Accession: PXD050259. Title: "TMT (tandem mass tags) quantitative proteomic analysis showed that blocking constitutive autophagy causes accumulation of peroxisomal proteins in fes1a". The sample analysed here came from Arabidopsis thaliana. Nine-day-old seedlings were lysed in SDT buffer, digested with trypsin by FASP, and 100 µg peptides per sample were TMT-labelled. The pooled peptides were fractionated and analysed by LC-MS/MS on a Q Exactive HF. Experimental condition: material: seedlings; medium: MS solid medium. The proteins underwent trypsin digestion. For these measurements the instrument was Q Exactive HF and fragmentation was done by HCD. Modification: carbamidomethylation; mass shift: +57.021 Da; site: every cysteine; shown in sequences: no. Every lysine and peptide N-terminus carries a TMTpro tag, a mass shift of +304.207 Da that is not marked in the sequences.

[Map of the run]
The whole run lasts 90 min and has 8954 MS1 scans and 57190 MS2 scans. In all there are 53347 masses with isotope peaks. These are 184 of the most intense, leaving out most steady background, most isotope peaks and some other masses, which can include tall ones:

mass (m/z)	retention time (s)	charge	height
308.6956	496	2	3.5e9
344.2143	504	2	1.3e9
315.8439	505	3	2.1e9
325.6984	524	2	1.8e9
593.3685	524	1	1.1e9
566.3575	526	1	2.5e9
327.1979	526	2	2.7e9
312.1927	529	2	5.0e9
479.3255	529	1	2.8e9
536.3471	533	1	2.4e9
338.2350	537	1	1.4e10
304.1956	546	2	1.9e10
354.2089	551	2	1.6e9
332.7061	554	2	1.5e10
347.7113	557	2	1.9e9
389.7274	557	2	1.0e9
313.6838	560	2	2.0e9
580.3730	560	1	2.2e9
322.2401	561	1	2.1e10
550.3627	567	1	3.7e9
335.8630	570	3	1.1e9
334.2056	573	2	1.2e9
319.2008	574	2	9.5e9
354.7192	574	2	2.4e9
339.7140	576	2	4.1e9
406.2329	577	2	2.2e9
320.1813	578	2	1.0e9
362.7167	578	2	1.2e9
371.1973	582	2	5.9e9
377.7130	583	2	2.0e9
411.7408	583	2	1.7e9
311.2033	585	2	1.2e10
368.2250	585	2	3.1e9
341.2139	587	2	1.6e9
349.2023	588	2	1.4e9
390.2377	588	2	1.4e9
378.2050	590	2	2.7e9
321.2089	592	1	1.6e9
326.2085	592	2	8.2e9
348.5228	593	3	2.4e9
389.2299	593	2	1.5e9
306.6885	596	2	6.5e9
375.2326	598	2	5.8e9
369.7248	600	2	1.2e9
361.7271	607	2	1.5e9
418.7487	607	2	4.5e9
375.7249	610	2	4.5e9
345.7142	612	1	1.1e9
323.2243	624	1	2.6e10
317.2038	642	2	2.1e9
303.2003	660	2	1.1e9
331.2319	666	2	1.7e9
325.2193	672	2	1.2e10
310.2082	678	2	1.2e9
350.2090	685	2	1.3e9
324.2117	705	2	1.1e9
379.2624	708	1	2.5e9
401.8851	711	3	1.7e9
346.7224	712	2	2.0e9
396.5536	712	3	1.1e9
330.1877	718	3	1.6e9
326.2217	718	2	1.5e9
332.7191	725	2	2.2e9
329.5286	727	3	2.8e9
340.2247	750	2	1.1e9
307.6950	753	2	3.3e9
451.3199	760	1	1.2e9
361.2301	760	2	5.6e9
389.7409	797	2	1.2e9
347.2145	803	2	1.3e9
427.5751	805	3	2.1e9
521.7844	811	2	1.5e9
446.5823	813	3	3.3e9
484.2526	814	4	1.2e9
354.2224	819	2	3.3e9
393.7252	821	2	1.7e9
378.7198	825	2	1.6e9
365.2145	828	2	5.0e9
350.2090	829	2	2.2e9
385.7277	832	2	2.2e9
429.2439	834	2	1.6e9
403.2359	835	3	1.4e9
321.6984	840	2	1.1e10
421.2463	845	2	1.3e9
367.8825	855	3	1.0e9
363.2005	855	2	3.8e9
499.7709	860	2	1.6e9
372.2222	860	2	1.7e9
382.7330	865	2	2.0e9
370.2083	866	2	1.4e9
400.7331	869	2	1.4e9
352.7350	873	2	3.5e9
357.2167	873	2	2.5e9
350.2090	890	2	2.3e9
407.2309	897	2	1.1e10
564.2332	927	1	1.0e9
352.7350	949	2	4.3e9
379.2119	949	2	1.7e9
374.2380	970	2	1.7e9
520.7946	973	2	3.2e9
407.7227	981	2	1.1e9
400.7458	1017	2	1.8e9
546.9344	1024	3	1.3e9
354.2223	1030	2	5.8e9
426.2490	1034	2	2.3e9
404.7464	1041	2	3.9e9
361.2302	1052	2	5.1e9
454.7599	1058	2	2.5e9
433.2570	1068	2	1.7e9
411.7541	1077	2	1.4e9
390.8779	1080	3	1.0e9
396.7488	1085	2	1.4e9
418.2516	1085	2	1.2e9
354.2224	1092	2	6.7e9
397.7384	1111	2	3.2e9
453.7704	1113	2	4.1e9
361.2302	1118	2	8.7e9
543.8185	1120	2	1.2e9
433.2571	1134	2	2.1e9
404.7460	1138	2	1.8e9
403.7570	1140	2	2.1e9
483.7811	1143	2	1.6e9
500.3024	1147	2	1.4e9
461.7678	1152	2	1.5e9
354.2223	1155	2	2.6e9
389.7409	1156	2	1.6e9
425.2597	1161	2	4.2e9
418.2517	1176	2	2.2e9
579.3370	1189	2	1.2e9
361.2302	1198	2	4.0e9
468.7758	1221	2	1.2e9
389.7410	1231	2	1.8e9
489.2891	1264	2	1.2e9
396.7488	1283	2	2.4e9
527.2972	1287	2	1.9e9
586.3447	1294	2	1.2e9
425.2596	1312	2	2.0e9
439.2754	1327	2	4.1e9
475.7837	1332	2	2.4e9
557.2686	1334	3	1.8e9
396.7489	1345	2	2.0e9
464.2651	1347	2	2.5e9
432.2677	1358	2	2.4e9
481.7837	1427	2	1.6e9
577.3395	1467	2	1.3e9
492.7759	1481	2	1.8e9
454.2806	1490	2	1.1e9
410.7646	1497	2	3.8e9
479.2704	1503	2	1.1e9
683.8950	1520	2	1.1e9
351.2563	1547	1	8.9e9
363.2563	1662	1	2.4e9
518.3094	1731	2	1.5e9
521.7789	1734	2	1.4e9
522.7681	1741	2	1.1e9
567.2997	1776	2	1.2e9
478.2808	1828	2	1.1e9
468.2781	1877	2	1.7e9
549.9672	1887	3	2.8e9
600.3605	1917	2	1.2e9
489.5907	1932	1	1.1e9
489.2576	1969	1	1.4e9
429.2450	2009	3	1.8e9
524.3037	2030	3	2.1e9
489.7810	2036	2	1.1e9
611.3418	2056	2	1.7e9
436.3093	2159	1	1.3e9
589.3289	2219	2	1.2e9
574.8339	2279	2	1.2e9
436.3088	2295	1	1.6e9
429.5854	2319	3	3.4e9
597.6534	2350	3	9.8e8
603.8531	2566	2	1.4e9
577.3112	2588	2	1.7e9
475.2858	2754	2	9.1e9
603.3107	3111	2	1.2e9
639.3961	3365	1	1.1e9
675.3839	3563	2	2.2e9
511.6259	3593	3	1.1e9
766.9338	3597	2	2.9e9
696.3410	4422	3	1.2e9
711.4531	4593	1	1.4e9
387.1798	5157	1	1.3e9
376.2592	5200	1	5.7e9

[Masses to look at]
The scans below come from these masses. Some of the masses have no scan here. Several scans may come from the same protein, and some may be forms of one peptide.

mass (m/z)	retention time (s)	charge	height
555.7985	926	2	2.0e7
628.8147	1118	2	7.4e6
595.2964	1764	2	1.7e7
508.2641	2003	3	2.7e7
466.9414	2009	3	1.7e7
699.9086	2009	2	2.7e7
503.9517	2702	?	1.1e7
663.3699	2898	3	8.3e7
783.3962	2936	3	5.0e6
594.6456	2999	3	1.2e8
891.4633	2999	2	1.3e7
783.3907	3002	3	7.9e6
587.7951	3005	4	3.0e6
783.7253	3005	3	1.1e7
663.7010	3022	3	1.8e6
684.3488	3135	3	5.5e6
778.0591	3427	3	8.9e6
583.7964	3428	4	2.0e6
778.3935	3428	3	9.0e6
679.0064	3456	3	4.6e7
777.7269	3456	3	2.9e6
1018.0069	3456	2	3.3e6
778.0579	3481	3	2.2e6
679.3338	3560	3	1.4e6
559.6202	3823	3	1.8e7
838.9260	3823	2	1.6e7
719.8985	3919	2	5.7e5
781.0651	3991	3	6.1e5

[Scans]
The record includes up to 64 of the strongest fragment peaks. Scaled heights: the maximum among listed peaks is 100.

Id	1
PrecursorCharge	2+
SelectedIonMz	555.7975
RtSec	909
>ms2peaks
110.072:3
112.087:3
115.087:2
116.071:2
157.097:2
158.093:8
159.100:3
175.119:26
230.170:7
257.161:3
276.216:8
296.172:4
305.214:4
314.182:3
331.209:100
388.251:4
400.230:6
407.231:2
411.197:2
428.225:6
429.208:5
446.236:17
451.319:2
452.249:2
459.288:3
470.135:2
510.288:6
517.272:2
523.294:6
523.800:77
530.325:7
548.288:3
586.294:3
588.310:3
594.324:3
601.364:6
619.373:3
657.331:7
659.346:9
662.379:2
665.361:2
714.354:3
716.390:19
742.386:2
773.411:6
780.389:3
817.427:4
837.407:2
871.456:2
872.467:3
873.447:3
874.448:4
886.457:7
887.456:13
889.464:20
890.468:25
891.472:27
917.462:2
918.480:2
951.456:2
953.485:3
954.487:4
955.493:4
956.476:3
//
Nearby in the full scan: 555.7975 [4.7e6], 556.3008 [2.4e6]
ID: M(+15.99)AAAN(+0.98)GVR (confident, 99%)
Source protein: Probable phosphoglucomutase, cytoplasmic 1 (At1g23190, O49299) (or a close relative)
Explained peaks: 112.087: R-NH3 immonium, 158.093: y1-NH3, 175.119: y1, 257.161: y2-NH3, 305.214: cleaved tag, 314.182: y3-NH3, 331.209: y3, 428.225: y4-H2O, 429.208: y4-NH3, 446.236: y4, 452.249: b1, 459.288: b2-CH4SO, 517.272: y5, 523.800: precursor-CH4SO(2+), 530.325: b3-CH4SO, 588.310: y6, 594.324: b3, 601.364: b4-CH4SO, 659.346: y7, 665.361: b4, 716.390: b5-CH4SO, 773.411: b6-CH4SO, 780.389: b5, 837.407: b6

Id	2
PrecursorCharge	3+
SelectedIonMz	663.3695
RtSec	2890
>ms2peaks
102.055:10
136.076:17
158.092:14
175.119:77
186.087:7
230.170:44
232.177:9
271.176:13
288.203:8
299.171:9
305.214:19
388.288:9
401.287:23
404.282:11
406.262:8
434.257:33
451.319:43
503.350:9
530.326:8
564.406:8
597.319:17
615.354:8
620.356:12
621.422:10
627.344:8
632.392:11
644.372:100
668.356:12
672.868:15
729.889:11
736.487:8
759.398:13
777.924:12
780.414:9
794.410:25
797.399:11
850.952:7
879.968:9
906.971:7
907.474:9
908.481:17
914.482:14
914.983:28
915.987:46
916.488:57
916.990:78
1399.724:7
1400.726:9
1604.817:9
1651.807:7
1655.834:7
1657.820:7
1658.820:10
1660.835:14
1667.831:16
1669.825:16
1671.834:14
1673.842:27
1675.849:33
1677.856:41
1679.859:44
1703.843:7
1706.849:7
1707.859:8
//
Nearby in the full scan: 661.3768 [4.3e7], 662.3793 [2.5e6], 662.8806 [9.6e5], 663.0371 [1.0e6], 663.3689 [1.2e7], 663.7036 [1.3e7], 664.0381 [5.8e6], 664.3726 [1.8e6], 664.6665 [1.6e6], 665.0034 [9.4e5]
ID: EYAEKDNELIR (confident, 99%)
Source protein: Large ribosomal subunit protein uL30x (RPL7C, P60039)
Explained peaks: 102.055: E immonium, 136.076: Y immonium, 158.092: y1-NH3, 175.119: y1, 271.176: y2-NH3, 288.203: y2, 305.214: cleaved tag, 401.287: y3, 406.262: a1, 434.257: b1, 530.326: y4, 597.319: b2, 615.354: b5(2+), 627.344: y5-NH3, 644.372: y5, 668.356: b3, 672.868: b6(2+), 729.889: b7(2+), 759.398: y6, 777.924: y10(2+), 794.410: b8(2+), 797.399: b4, 850.952: b9(2+)

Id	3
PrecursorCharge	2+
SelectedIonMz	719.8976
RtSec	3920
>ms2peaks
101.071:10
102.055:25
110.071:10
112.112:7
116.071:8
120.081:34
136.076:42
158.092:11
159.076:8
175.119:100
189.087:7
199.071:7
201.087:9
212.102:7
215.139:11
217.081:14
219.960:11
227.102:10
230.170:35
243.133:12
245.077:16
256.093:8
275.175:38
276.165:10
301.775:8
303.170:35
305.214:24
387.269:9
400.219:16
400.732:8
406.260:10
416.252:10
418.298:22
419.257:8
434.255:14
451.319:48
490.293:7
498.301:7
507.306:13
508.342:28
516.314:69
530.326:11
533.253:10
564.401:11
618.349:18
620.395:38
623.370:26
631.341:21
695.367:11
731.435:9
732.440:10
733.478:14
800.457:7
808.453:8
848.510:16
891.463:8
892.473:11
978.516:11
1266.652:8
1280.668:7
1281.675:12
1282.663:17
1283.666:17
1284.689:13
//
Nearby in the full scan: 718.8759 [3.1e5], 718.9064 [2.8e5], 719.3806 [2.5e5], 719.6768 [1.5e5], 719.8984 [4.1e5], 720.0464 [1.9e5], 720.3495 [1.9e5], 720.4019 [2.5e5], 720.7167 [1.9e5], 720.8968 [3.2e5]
ID: ENFIN(+0.98)ELVR (confident, 99%)
Source protein: Large ribosomal subunit protein uL30x (RPL7C, P60039) (or a close relative)
Explained peaks: 102.055: E immonium, 120.081: F immonium, 158.092: y1-NH3, 175.119: y1, 305.214: cleaved tag, 387.269: y3, 406.260: a1, 434.255: b1, 498.301: y4-H2O, 516.314: y4, 631.341: y5, 695.367: b3, 808.453: b4

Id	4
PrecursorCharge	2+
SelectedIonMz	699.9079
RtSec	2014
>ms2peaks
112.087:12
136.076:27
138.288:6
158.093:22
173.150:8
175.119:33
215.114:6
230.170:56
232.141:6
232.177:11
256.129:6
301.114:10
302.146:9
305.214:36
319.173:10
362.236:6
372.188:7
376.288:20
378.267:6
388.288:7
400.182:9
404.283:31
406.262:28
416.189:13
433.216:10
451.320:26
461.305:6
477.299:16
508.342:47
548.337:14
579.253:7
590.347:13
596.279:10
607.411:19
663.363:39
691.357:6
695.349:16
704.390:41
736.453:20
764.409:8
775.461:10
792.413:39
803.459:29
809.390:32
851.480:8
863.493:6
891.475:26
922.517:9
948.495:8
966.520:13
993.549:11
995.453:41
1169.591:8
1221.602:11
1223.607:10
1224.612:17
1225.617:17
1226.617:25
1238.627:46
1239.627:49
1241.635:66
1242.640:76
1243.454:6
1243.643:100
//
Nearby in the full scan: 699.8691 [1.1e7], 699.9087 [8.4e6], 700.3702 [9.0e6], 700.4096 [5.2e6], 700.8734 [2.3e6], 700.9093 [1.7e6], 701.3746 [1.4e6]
ID: TAADEVGK (confident, 99%)
Source protein: DEAD-box ATP-dependent RNA helicase 3, chloroplastic (RH3, Q8L7S8)
Explained peaks: 305.214: cleaved tag, 378.267: a1, 406.262: b1, 451.320: y1, 477.299: b2, 508.342: y2, 548.337: b3, 607.411: y3, 663.363: b4, 736.453: y4, 764.409: a5, 792.413: b5, 851.480: y5, 891.475: b6, 922.517: y6, 948.495: b7, 993.549: y7
Looks chimeric with: VGENVYNSGR, 2+, precursor 699.87. Ions: 175.119: y1, 232.141: y2, 319.173: y3, 433.216: y4, 461.305: b2, 590.347: b3, 596.279: y5, 695.349: y6, 704.390: b4, 803.459: b5, 809.390: y7, 966.520: b6, 995.453: y9, 1224.612: b9

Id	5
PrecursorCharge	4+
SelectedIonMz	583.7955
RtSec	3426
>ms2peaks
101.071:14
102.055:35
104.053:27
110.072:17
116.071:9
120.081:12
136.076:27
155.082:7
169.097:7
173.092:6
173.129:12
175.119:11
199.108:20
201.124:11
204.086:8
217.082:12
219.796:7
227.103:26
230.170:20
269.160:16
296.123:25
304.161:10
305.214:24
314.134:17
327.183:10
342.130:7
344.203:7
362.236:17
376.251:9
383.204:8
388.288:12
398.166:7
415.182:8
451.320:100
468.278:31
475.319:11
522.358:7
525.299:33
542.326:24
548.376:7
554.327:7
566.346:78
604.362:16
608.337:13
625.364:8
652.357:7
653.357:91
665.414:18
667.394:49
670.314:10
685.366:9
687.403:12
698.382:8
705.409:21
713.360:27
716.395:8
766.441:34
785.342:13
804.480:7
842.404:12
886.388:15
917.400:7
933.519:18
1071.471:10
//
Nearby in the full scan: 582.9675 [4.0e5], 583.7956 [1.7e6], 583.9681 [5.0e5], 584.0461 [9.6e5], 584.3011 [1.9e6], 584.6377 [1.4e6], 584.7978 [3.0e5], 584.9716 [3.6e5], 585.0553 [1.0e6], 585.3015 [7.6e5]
ID: YNMEN(+0.98)GGPAPESITDK (probable, 85%)
Source protein: Probable phosphoglucomutase, cytoplasmic 1 (At1g23190, O49299) (or a close relative)
Explained peaks: 102.055: E immonium, 104.053: M immonium, 136.076: Y immonium, 296.123: PES-H2O internal, 305.214: cleaved tag, 314.134: PES internal, 451.320: y1, 468.278: b1, 554.327: a2, 566.346: y2, 667.394: y3, 685.366: a3, 713.360: b3, 842.404: b4, 1071.471: b7

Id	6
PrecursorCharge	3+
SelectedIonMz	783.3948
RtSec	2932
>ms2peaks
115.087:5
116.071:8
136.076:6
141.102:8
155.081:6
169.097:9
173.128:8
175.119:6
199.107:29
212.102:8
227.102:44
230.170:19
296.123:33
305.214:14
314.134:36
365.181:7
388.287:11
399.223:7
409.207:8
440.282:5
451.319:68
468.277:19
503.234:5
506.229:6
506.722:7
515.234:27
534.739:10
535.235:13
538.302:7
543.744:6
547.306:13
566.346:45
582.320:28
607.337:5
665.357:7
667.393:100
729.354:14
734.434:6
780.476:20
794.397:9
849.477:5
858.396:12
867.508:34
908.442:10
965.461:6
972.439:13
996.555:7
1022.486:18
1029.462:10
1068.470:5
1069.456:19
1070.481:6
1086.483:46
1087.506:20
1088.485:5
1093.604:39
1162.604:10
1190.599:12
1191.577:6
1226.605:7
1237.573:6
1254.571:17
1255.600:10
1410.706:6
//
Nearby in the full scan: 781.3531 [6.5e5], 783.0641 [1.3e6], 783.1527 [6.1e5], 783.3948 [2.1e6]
ID: YNM(+15.99)ENGGPAPESITDK selected as M+1 (confident, 99%)
Source protein: Probable phosphoglucomutase, cytoplasmic 1 (At1g23190, O49299) (or a close relative)
Explained peaks: 136.076: Y immonium, 141.102: PA-CO internal, 155.081: GP internal, 169.097: PA internal, 199.107: PE-CO internal, 212.102: GGP internal, 227.102: PE internal, 296.123: PES-H2O internal, 305.214: cleaved tag, 314.134: PES internal, 440.282: a1, 451.319: y1, 468.277: b1, 538.302: y7-H2O(2+), 547.306: y7(2+), 566.346: y2, 582.320: b2, 665.357: b3-CH4SO, 667.393: y3, 729.354: b3, 780.476: y4, 794.397: b4-CH4SO, 858.396: b4, 867.508: y5, 908.442: b5-CH4SO, 965.461: b6-CH4SO, 972.439: b5, 996.555: y6, 1022.486: b7-CH4SO, 1029.462: b6, 1068.470: b7-H2O, 1069.456: b7-NH3, 1086.483: b7, 1093.604: y7, 1254.571: b9

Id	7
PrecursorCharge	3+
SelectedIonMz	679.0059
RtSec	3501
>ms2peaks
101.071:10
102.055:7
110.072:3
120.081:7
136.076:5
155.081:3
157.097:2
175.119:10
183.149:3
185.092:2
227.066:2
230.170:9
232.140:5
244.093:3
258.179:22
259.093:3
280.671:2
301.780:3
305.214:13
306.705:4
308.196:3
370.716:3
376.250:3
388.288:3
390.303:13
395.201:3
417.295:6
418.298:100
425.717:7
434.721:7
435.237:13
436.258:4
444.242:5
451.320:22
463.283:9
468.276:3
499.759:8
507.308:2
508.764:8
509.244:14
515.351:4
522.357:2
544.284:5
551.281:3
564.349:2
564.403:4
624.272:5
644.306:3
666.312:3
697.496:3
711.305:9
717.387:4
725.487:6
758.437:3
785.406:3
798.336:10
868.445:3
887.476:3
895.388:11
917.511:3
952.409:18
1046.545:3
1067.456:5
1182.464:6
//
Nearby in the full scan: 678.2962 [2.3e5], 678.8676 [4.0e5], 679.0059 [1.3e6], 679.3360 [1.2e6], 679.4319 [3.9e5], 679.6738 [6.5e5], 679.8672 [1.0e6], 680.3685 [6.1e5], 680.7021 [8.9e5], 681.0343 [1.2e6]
ID: LPPLQDDGPSSDNYGR (confident, 99%)
Source protein: DEAD-box ATP-dependent RNA helicase 3, chloroplastic (RH3, Q8L7S8)
Explained peaks: 101.071: Q immonium, 136.076: Y immonium, 155.081: GP internal, 157.097: PS-CO internal, 175.119: y1, 185.092: PS internal, 232.140: y2, 244.093: QD internal, 305.214: cleaved tag, 308.196: PPL internal, 390.303: a1, 395.201: y3, 418.298: b1, 436.258: PPLQ internal, 509.244: y4, 515.351: b2, 551.281: PPLQD internal, 624.272: y5, 666.312: PPLQDD internal, 697.496: a4, 711.305: y6, 725.487: b4, 798.336: y7, 895.388: y8, 952.409: y9, 1182.464: y11

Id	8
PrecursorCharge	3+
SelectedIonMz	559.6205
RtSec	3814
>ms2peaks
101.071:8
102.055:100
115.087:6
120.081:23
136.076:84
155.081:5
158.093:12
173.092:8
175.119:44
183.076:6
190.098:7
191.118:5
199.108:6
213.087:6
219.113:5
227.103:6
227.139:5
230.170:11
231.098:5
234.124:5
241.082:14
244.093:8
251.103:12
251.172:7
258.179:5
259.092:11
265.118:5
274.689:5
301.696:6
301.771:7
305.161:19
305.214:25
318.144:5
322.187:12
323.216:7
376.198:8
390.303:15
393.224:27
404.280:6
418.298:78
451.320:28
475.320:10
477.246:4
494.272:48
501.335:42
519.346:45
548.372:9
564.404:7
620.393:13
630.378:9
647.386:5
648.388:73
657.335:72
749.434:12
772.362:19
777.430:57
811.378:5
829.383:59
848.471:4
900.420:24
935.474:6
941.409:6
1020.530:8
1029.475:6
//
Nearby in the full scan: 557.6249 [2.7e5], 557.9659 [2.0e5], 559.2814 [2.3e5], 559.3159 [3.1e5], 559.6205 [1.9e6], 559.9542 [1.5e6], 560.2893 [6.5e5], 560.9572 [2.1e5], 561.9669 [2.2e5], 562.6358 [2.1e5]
ID: LTEEAGDYTAFR (confident, 99%)
Source protein: DEAD-box ATP-dependent RNA helicase 3, chloroplastic (RH3, Q8L7S8)
Explained peaks: 102.055: E immonium, 120.081: F immonium, 136.076: Y immonium, 155.081: TA-H2O internal, 158.093: y1-NH3, 173.092: TA internal, 175.119: y1, 191.118: AF-CO internal, 213.087: TE-H2O internal, 219.113: AF internal, 231.098: TE internal, 241.082: EE-H2O internal, 244.093: AGD internal, 259.092: EE internal, 265.118: YT internal, 305.161: y2-NH3, 305.214: cleaved tag, 322.187: y2, 376.198: y3-NH3, 390.303: a1, 393.224: y3, 418.298: b1, 477.246: y4-NH3, 494.272: y4, 501.335: b2-H2O, 519.346: b2, 620.393: a3, 630.378: b3-H2O, 648.388: b3, 657.335: y5, 749.434: a4, 772.362: y6, 777.430: b4, 811.378: y7-H2O, 829.383: y7, 848.471: b5, 900.420: y8

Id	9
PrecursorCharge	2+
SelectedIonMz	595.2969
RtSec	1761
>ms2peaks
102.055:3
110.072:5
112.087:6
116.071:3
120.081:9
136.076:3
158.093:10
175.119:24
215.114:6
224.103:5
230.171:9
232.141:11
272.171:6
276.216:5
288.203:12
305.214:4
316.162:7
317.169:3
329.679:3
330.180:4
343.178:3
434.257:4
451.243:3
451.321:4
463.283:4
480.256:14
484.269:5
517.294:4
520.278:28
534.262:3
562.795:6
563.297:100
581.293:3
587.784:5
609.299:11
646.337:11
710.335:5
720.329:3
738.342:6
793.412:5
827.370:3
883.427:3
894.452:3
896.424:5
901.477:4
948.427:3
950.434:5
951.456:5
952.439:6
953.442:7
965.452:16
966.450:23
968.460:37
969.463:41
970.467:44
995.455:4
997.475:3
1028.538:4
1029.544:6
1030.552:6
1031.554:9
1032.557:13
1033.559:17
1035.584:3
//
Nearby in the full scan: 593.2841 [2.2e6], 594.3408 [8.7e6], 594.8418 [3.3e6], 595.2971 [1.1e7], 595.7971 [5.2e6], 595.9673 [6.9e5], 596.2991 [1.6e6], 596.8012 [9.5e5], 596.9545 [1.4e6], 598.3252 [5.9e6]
ID: M(+15.99)EEFTGR (confident, 99%)
Source protein: Probable phosphoglucomutase, cytoplasmic 1 (At1g23190, O49299)
Explained peaks: 102.055: E immonium, 112.087: R-NH3 immonium, 120.081: F immonium, 158.093: y1-NH3, 175.119: y1, 215.114: y2-NH3, 232.141: y2, 305.214: cleaved tag, 316.162: y3-NH3, 480.256: y4, 517.294: b2-CH4SO, 563.297: precursor-CH4SO(2+), 581.293: b2, 609.299: y5, 646.337: b3-CH4SO, 710.335: b3, 720.329: y6-H2O, 738.342: y6, 894.452: b5-CH4SO

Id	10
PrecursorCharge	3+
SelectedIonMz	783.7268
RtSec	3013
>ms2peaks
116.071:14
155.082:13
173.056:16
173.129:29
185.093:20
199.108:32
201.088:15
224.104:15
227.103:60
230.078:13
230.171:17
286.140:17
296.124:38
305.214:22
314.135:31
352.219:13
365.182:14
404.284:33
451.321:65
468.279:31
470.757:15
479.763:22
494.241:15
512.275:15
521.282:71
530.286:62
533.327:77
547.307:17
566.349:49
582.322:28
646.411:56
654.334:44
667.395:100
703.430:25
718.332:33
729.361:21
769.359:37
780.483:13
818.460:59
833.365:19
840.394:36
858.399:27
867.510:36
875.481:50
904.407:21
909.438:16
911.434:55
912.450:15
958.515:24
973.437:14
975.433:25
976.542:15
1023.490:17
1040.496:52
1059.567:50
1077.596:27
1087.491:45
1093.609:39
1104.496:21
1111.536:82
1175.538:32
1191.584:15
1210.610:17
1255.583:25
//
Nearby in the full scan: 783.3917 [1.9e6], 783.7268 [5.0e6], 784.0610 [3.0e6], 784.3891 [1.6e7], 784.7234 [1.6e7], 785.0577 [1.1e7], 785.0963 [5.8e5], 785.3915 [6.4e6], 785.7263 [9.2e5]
ID: YNM(+15.99)EN(+0.98)GGPAPESITDK selected as M+1 (probable, 90%)
Source protein: Probable phosphoglucomutase, cytoplasmic 1 (At1g23190, O49299) (or a close relative)
Explained peaks: 230.078: N(+0.98)GG internal, 296.124: PES-H2O internal, 305.214: cleaved tag, 314.135: PES internal, 451.321: y1, 468.279: b1, 547.307: y7(2+), 566.349: y2, 582.322: b2, 667.395: y3, 729.361: b3, 780.483: y4, 840.394: b4-H2O, 858.399: b4, 867.510: y5, 973.437: b5, 1093.609: y7

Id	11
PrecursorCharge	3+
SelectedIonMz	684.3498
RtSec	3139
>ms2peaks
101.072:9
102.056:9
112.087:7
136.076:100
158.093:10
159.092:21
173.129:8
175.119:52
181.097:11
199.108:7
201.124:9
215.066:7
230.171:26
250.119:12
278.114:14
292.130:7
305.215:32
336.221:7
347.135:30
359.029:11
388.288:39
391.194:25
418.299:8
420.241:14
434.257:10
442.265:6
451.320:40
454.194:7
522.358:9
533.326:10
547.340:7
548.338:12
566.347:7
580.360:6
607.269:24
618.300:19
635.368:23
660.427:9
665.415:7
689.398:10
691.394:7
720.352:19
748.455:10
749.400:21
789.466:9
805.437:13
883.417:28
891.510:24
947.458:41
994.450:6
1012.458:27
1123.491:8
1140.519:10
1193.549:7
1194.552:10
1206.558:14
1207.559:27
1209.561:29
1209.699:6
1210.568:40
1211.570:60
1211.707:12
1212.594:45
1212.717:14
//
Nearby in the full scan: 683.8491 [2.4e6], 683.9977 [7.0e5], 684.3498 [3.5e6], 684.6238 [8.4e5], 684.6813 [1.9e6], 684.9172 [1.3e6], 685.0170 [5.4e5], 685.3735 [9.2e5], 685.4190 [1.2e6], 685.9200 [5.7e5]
ID: not identified

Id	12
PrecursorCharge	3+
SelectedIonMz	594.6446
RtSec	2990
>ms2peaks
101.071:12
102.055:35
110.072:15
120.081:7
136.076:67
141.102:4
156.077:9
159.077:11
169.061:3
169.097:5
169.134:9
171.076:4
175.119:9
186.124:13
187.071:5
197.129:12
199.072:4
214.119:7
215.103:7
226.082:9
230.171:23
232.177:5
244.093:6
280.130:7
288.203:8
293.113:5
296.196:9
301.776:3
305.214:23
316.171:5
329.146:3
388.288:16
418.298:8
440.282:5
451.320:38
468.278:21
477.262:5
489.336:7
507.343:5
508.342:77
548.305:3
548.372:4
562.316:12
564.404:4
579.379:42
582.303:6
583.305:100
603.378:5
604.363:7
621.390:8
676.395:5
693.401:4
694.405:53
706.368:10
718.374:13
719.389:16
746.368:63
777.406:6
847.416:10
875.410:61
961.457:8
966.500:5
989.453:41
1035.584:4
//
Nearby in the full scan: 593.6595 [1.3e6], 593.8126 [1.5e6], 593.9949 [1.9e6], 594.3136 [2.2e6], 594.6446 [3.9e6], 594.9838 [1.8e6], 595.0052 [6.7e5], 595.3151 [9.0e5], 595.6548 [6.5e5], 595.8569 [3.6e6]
ID: YDYENVDAGK (confident, 99%)
Source protein: Probable phosphoglucomutase, cytoplasmic 1 (At1g23190, O49299)
Explained peaks: 102.055: E immonium, 136.076: Y immonium, 159.077: DA-CO internal, 186.124: NV-CO internal, 187.071: DA internal, 214.119: NV internal, 215.103: VD internal, 226.082: EN-H2O internal, 244.093: EN internal, 293.113: YE internal, 305.214: cleaved tag, 329.146: NVD internal, 440.282: a1, 451.320: y1, 468.278: b1, 508.342: y2, 579.379: y3, 583.305: b2, 676.395: y4-H2O, 694.405: y4, 718.374: a3, 746.368: b3, 847.416: a4, 875.410: b4, 961.457: a5, 989.453: b5

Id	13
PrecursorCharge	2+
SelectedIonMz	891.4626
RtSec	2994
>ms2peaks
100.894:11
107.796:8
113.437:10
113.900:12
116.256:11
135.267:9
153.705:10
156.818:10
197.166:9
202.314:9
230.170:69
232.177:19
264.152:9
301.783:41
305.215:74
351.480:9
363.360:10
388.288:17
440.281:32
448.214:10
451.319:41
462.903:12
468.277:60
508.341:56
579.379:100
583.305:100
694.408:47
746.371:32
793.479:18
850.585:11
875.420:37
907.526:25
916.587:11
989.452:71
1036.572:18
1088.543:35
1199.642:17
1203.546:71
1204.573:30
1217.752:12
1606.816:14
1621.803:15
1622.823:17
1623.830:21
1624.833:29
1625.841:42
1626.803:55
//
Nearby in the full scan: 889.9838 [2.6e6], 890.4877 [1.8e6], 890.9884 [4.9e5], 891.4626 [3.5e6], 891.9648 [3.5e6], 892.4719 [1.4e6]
The same neutral mass as scan 12, in a different charge state and at about the same time. Recurring here: scan 12's b2, b3, b4, b5, y1, y2, y3 and y4.
ID: YDYENVDAGK (confident, 99%)
Source protein: Probable phosphoglucomutase, cytoplasmic 1 (At1g23190, O49299)
Explained peaks: 305.215: cleaved tag, 440.281: a1, 451.319: y1, 468.277: b1, 508.341: y2, 579.379: y3, 583.305: b2, 694.408: y4, 746.371: b3, 793.479: y5, 875.420: b4, 907.526: y6, 989.452: b5, 1036.572: y7, 1088.543: b6, 1199.642: y8, 1203.546: b7

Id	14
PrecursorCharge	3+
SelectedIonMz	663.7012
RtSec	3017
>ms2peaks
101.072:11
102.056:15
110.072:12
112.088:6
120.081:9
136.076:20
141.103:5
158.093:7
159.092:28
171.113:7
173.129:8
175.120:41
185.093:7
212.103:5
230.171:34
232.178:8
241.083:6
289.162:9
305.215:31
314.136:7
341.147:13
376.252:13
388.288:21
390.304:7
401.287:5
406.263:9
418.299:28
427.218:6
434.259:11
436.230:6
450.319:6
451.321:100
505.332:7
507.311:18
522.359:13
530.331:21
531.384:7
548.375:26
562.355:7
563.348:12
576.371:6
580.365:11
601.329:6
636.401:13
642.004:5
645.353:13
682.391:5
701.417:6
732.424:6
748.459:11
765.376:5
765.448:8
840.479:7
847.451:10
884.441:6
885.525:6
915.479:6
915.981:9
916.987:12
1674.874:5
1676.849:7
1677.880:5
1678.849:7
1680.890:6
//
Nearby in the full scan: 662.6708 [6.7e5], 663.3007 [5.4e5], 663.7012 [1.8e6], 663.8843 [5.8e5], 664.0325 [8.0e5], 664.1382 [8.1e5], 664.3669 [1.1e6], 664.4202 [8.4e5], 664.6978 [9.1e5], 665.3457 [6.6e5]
Against scan 2, this peptide measures about 1.00 Da heavier. The peaks in common include scan 2's b1, y1, y3 and y4. Moved by the same mass: scan 2's y5 to 645.353.
ID: EYAEKDN(+0.98)ELIR (probable, 95%)
Source protein: Large ribosomal subunit protein uL30x (RPL7C, P60039)
Explained peaks: 102.056: E immonium, 112.088: R-NH3 immonium, 136.076: Y immonium, 158.093: y1-NH3, 175.120: y1, 305.215: cleaved tag, 401.287: y3, 406.263: a1, 434.259: b1, 530.331: y4, 645.353: y5

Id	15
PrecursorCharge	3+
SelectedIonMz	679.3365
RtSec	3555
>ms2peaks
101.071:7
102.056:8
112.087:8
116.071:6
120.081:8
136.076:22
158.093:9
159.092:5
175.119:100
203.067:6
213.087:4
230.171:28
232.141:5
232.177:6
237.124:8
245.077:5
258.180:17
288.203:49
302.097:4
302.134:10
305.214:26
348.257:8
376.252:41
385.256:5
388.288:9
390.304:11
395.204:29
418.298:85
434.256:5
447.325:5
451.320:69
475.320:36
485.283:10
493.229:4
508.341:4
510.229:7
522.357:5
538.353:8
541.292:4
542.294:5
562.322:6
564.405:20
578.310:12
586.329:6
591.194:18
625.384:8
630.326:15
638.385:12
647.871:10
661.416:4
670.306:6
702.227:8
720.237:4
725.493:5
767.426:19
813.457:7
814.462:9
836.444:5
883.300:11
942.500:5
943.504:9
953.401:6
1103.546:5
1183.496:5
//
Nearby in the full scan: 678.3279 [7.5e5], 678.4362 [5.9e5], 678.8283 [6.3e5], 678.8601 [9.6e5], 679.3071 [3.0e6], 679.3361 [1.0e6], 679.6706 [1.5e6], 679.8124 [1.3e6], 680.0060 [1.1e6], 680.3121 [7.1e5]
Compared with scan 7, this peptide measures about 0.99 Da heavier. Recurring here: scan 7's b1, b4, y1, y2 and y3. Shifted by that mass: that scan's y4 to 510.229, y9 to 953.401.
ID: LPPLQDDGPSSDN(+0.98)YGR (likely, 80%)
Source protein: DEAD-box ATP-dependent RNA helicase 3, chloroplastic (RH3, Q8L7S8), if the peptide is right
Explained peaks: 101.071: Q immonium, 112.087: R-NH3 immonium, 136.076: Y immonium, 158.093: y1-NH3, 175.119: y1, 232.141: y2, 305.214: cleaved tag, 390.304: a1, 395.204: y3, 418.298: b1, 510.229: y4, 725.493: b4, 953.401: y9

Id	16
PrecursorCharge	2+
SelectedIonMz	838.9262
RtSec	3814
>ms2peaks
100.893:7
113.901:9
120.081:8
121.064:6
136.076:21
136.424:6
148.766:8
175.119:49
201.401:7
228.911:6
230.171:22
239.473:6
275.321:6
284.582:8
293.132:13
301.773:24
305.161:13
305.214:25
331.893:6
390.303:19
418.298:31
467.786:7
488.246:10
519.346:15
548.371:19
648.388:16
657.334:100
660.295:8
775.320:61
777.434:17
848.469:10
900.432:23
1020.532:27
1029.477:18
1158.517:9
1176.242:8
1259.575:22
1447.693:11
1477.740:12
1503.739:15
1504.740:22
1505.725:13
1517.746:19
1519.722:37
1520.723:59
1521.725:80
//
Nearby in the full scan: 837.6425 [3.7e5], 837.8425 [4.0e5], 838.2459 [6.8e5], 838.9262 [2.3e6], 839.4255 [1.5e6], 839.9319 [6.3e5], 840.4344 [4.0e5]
Same neutral mass as scan 8, at another charge and at about the same time. Recurring here: that scan's b1, b2, b3, b4, b5, y1, y5 and y8.
ID: LTEEAGDYTAFR (confident, 99%)
Source protein: DEAD-box ATP-dependent RNA helicase 3, chloroplastic (RH3, Q8L7S8)
Explained peaks: 120.081: F immonium, 136.076: Y immonium, 175.119: y1, 305.161: y2-NH3, 305.214: cleaved tag, 390.303: a1, 418.298: b1, 519.346: b2, 648.388: b3, 657.334: y5, 777.434: b4, 848.469: b5, 900.432: y8, 1020.532: b7, 1029.477: y9, 1158.517: y10, 1259.575: y11

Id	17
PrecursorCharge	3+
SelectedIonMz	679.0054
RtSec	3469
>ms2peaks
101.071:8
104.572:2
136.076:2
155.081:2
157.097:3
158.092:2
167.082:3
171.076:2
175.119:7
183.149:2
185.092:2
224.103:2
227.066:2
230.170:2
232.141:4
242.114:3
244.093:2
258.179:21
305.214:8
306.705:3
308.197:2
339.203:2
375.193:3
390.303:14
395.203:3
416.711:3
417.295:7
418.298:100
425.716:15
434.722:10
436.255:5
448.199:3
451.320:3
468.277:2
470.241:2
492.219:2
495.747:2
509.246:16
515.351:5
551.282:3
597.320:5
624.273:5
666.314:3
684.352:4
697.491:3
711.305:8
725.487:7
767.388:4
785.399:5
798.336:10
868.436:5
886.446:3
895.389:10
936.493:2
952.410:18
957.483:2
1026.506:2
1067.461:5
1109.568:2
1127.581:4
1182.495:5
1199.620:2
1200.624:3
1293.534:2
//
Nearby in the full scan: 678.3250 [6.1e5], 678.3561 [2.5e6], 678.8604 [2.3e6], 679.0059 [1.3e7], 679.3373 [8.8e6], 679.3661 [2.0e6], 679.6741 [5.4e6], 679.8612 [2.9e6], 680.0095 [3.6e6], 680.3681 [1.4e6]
The same precursor as scan 7. Recurring here: scan 7's y2, y3, y4, y5, y6, y7, y8 and y9.
ID: LPPLQDDGPSSDNYGR (confident, 99%)
Source protein: DEAD-box ATP-dependent RNA helicase 3, chloroplastic (RH3, Q8L7S8)
Explained peaks: 101.071: Q immonium, 136.076: Y immonium, 155.081: GP internal, 157.097: PS-CO internal, 158.092: y1-NH3, 167.082: PS-H2O internal, 175.119: y1, 185.092: PS internal, 224.103: GPS-H2O internal, 232.141: y2, 242.114: GPS internal, 244.093: QD internal, 305.214: cleaved tag, 308.197: PPL internal, 339.203: PLQ internal, 390.303: a1, 395.203: y3, 418.298: b1, 436.255: PPLQ internal, 448.199: y8(2+), 492.219: y4-NH3, 509.246: y4, 515.351: b2, 551.282: PPLQD internal, 624.273: y5, 666.314: PPLQDD internal, 697.491: a4, 711.305: y6, 725.487: b4, 798.336: y7, 895.389: y8, 952.410: y9

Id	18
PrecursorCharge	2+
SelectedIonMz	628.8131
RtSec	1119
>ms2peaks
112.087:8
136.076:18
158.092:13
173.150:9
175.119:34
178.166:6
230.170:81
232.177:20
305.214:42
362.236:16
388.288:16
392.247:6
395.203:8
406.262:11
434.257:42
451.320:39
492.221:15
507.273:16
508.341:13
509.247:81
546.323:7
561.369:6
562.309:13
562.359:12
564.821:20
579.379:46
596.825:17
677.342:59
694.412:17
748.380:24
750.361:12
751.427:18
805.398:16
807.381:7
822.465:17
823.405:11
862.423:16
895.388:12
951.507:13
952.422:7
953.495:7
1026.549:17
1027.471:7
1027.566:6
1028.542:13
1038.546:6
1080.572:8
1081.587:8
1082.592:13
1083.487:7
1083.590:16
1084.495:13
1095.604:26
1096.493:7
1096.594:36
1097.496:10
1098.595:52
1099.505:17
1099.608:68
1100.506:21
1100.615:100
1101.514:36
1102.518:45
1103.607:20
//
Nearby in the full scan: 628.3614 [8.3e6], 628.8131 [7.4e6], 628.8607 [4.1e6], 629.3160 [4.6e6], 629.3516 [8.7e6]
Against scan 17, the neutral mass is about 778.38 Da lighter. Shared peaks include scan 17's y1, y3, y4 and y8.
ID: GPSSDNYGR (confident, 98%)
Source protein: DEAD-box ATP-dependent RNA helicase 3, chloroplastic (RH3, Q8L7S8)
Explained peaks: 112.087: R-NH3 immonium, 136.076: Y immonium, 158.092: y1-NH3, 175.119: y1, 305.214: cleaved tag, 362.236: b1, 395.203: y3, 492.221: y4-NH3, 509.247: y4, 546.323: b3, 748.380: b5, 862.423: b6, 895.388: y8

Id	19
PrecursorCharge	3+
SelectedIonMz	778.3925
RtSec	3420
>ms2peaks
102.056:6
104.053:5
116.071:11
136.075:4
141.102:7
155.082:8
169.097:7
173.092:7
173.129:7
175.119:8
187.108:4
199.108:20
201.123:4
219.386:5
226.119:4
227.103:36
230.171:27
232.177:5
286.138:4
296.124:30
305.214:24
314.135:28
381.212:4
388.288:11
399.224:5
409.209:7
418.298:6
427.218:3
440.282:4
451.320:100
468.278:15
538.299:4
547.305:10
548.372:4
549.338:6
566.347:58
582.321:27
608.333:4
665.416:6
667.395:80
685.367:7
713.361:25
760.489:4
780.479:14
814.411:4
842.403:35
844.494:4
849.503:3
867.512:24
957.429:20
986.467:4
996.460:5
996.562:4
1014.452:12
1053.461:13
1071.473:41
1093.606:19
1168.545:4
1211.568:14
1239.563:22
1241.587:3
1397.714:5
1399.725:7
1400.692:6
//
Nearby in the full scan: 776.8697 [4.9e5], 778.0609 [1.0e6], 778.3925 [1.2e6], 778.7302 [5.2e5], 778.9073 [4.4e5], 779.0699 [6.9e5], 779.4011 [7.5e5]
ID: YNMEN(+0.98)GGPAPESITDK selected as M+1 (probable, 90%)
Source protein: Probable phosphoglucomutase, cytoplasmic 1 (At1g23190, O49299) (or a close relative)
Explained peaks: 102.056: E immonium, 104.053: M immonium, 136.075: Y immonium, 141.102: PA-CO internal, 155.082: GP internal, 169.097: PA internal, 173.129: SI-CO internal, 199.108: PE-CO internal, 201.123: SI internal, 226.119: GPA internal, 227.103: PE internal, 296.124: PES-H2O internal, 305.214: cleaved tag, 314.135: PES internal, 427.218: PESI internal, 440.282: a1, 451.320: y1, 468.278: b1, 538.299: y7-H2O(2+), 547.305: y7(2+), 566.347: y2, 582.321: b2, 667.395: y3, 685.367: a3, 713.361: b3, 780.479: y4, 814.411: a4, 842.403: b4, 849.503: y5-H2O, 867.512: y5, 957.429: b5, 996.562: y6, 1014.452: b6, 1053.461: b7-H2O, 1071.473: b7, 1093.606: y7, 1211.568: a9, 1239.563: b9

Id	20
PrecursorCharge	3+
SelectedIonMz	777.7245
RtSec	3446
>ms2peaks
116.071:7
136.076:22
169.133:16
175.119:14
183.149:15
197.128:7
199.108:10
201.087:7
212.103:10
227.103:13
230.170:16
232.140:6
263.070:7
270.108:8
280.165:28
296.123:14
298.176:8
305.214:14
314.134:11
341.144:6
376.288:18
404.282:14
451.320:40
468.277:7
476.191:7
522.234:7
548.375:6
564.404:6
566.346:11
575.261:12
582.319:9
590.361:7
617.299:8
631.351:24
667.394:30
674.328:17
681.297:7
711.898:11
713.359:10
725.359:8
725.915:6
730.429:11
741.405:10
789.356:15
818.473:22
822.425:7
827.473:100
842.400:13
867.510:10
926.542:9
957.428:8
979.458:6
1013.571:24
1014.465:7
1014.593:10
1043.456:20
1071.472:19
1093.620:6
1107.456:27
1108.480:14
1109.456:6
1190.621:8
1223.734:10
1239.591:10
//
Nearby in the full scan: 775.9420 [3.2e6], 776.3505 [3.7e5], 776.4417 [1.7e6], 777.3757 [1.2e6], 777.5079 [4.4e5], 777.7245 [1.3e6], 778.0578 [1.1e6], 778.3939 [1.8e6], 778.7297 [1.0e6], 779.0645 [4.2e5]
Relative to scan 5, the neutral mass is about 1.00 Da lighter. Shared peaks include scan 5's b1, b3, b4, y1, y2 and y3.
ID: YNMENGGPAPESITDK (probable, 90%)
Source protein: Probable phosphoglucomutase, cytoplasmic 1 (At1g23190, O49299) (or a close relative)
Explained peaks: 136.076: Y immonium, 212.103: GGP internal, 296.123: PES-H2O internal, 305.214: cleaved tag, 314.134: PES internal, 451.320: y1, 468.277: b1, 566.346: y2, 582.319: b2, 631.351: y9(2+), 667.394: y3, 713.359: b3, 842.400: b4, 867.510: y5

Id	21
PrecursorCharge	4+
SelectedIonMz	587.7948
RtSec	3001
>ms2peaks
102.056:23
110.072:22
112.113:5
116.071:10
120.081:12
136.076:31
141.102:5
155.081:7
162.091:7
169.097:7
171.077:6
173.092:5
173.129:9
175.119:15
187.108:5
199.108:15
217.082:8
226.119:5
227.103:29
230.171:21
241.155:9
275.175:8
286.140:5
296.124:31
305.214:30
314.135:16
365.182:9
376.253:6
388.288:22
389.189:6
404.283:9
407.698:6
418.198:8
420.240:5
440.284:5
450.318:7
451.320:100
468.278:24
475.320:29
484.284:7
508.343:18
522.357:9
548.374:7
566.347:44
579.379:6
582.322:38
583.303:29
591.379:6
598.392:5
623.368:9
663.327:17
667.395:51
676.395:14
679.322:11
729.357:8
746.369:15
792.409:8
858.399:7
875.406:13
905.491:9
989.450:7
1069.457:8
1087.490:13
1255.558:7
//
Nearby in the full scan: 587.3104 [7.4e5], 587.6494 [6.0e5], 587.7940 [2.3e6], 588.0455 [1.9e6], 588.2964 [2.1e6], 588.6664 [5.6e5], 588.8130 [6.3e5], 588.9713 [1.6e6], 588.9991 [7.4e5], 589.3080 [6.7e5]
Against scan 5, the neutral mass is about 16.00 Da heavier. Shared peaks include that scan's b1, y1, y2 and y3. Shifted by that mass: that scan's b3 to 729.357, b4 to 858.399.
ID: YNM(+15.99)EN(+0.98)GGPAPESITDK (probable, 85%)
Source protein: Probable phosphoglucomutase, cytoplasmic 1 (At1g23190, O49299) (or a close relative)
Explained peaks: 102.056: E immonium, 136.076: Y immonium, 226.119: GPA internal, 296.124: PES-H2O internal, 305.214: cleaved tag, 314.135: PES internal, 440.284: a1, 451.320: y1, 468.278: b1, 566.347: y2, 582.322: b2, 667.395: y3, 729.357: b3, 858.399: b4, 875.406: y14-NH3(2+), 1069.457: b7-H2O, 1255.558: b9

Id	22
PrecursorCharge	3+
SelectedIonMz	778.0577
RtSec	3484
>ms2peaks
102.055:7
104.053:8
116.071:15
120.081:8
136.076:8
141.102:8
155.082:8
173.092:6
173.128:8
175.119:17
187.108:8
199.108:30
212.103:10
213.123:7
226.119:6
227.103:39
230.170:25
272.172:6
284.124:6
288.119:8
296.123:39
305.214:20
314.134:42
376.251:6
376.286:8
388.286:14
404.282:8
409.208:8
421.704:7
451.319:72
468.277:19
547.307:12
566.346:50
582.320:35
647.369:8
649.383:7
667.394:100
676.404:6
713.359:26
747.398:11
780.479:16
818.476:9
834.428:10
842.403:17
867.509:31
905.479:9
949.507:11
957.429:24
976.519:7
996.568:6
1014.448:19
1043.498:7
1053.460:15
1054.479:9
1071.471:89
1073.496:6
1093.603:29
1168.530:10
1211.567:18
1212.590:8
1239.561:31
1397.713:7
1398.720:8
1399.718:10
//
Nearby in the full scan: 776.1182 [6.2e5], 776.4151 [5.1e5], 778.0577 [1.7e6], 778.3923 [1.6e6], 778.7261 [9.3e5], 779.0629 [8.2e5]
Same neutral mass as scan 5, in a different charge state. Recurring here: scan 5's b1, b3, b4, b7, y1, y2 and y3.
ID: YNMEN(+0.98)GGPAPESITDK (confident, 99%)
Source protein: Probable phosphoglucomutase, cytoplasmic 1 (At1g23190, O49299) (or a close relative)
Explained peaks: 102.055: E immonium, 104.053: M immonium, 136.076: Y immonium, 155.082: GP internal, 199.108: PE-CO internal, 212.103: GGP internal, 226.119: GPA internal, 227.103: PE internal, 296.123: PES-H2O internal, 305.214: cleaved tag, 314.134: PES internal, 451.319: y1, 468.277: b1, 547.307: y7(2+), 566.346: y2, 582.320: b2, 649.383: y3-H2O, 667.394: y3, 713.359: b3, 780.479: y4, 842.403: b4, 867.509: y5, 957.429: b5, 1014.448: b6, 1053.460: b7-H2O, 1071.471: b7, 1093.603: y7, 1168.530: b8, 1211.567: a9, 1239.561: b9

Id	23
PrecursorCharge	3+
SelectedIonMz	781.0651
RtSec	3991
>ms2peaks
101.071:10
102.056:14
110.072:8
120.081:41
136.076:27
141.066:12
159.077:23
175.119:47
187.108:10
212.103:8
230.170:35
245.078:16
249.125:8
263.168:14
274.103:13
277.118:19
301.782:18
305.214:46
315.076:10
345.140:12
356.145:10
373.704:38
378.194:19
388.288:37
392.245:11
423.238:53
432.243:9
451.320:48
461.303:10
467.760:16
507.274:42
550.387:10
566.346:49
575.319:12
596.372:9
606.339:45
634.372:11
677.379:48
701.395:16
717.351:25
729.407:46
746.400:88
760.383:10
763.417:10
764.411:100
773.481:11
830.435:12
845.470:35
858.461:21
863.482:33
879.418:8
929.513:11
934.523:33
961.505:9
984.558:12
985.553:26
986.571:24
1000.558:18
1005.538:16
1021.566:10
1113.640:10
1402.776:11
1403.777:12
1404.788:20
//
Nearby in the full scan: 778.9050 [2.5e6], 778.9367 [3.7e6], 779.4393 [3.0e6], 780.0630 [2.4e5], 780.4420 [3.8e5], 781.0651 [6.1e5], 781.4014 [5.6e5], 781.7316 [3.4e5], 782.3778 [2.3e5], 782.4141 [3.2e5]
ID: SDVASVASADEFEYKD (confident, 99%)
Source protein: Probable phosphoglucomutase, cytoplasmic 1 (At1g23190, O49299)
Explained peaks: 102.056: E immonium, 120.081: F immonium, 136.076: Y immonium, 141.066: AS-H2O internal, 159.077: AS internal, 187.108: SV internal, 245.078: DE internal, 249.125: EF-CO internal, 274.103: SAD internal, 277.118: EF internal, 305.214: cleaved tag, 345.140: ASAD internal, 392.245: b1, 507.274: b2, 566.346: y2, 596.372: YK internal, 606.339: b3, 677.379: b4, 729.407: y3, 746.400: b5-H2O, 764.411: b5, 845.470: b6-H2O, 858.461: y4, 863.482: b6, 934.523: b7, 1005.538: y5, 1021.566: b8

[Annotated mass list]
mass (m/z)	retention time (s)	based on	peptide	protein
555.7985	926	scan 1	M(+15.99)AAAN(+0.98)GVR	At1g23190 (or a close relative)
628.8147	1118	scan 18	GPSSDNYGR	RH3
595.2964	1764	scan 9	M(+15.99)EEFTGR	At1g23190
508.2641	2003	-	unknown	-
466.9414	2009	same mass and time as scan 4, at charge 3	TAADEVGK	RH3
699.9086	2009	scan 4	TAADEVGK	RH3
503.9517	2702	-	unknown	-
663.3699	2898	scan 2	EYAEKDNELIR	RPL7C
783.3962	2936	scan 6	YNM(+15.99)ENGGPAPESITDK selected as M+1	At1g23190 (or a close relative)
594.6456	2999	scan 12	YDYENVDAGK	At1g23190
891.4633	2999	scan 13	YDYENVDAGK	At1g23190
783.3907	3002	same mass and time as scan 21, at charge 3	YNM(+15.99)EN(+0.98)GGPAPESITDK	At1g23190 (or a close relative)
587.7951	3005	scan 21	YNM(+15.99)EN(+0.98)GGPAPESITDK	At1g23190 (or a close relative)
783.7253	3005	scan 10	YNM(+15.99)EN(+0.98)GGPAPESITDK selected as M+1	At1g23190 (or a close relative)
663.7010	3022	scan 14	EYAEKDN(+0.98)ELIR	RPL7C
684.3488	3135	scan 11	unknown	-
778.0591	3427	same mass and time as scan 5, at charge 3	YNMEN(+0.98)GGPAPESITDK	At1g23190 (or a close relative)
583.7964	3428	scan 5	YNMEN(+0.98)GGPAPESITDK	At1g23190 (or a close relative)
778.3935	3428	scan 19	YNMEN(+0.98)GGPAPESITDK selected as M+1	At1g23190 (or a close relative)
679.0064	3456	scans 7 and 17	LPPLQDDGPSSDNYGR	RH3
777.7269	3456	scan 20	YNMENGGPAPESITDK	At1g23190 (or a close relative)
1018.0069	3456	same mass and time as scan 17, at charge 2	LPPLQDDGPSSDNYGR	RH3
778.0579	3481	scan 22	YNMEN(+0.98)GGPAPESITDK	At1g23190 (or a close relative)
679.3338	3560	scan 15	LPPLQDDGPSSDN(+0.98)YGR (uncertain)	RH3, if the peptide is right
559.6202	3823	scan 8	LTEEAGDYTAFR	RH3
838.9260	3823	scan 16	LTEEAGDYTAFR	RH3
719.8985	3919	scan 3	ENFIN(+0.98)ELVR	RPL7C (or a close relative)
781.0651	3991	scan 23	SDVASVASADEFEYKD	At1g23190

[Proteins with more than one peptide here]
- Scans 1, 5, 6, 9, 10, 12, 13, 19, 20, 21, 22 and 23: 5 peptides of Probable phosphoglucomutase, cytoplasmic 1 (At1g23190, O49299). These scans cover residues 77-84, 137-152, 448-457, 484-499 and 570-576 of its 583 residues. 2 of the peptides could also come from a close relative.
- Scans 2, 3 and 14: 2 peptides of Large ribosomal subunit protein uL30x (RPL7C, P60039). These scans cover residues 54-64 and 231-239 of its 242 residues. 1 of the peptides could also come from a close relative.
- Scans 4, 7, 8, 16, 17 and 18: 4 peptides of DEAD-box ATP-dependent RNA helicase 3, chloroplastic (RH3, Q8L7S8). These scans cover residues 164-175, 580-587 and 628-643 of its 748 residues. Scan 15 may belong here too.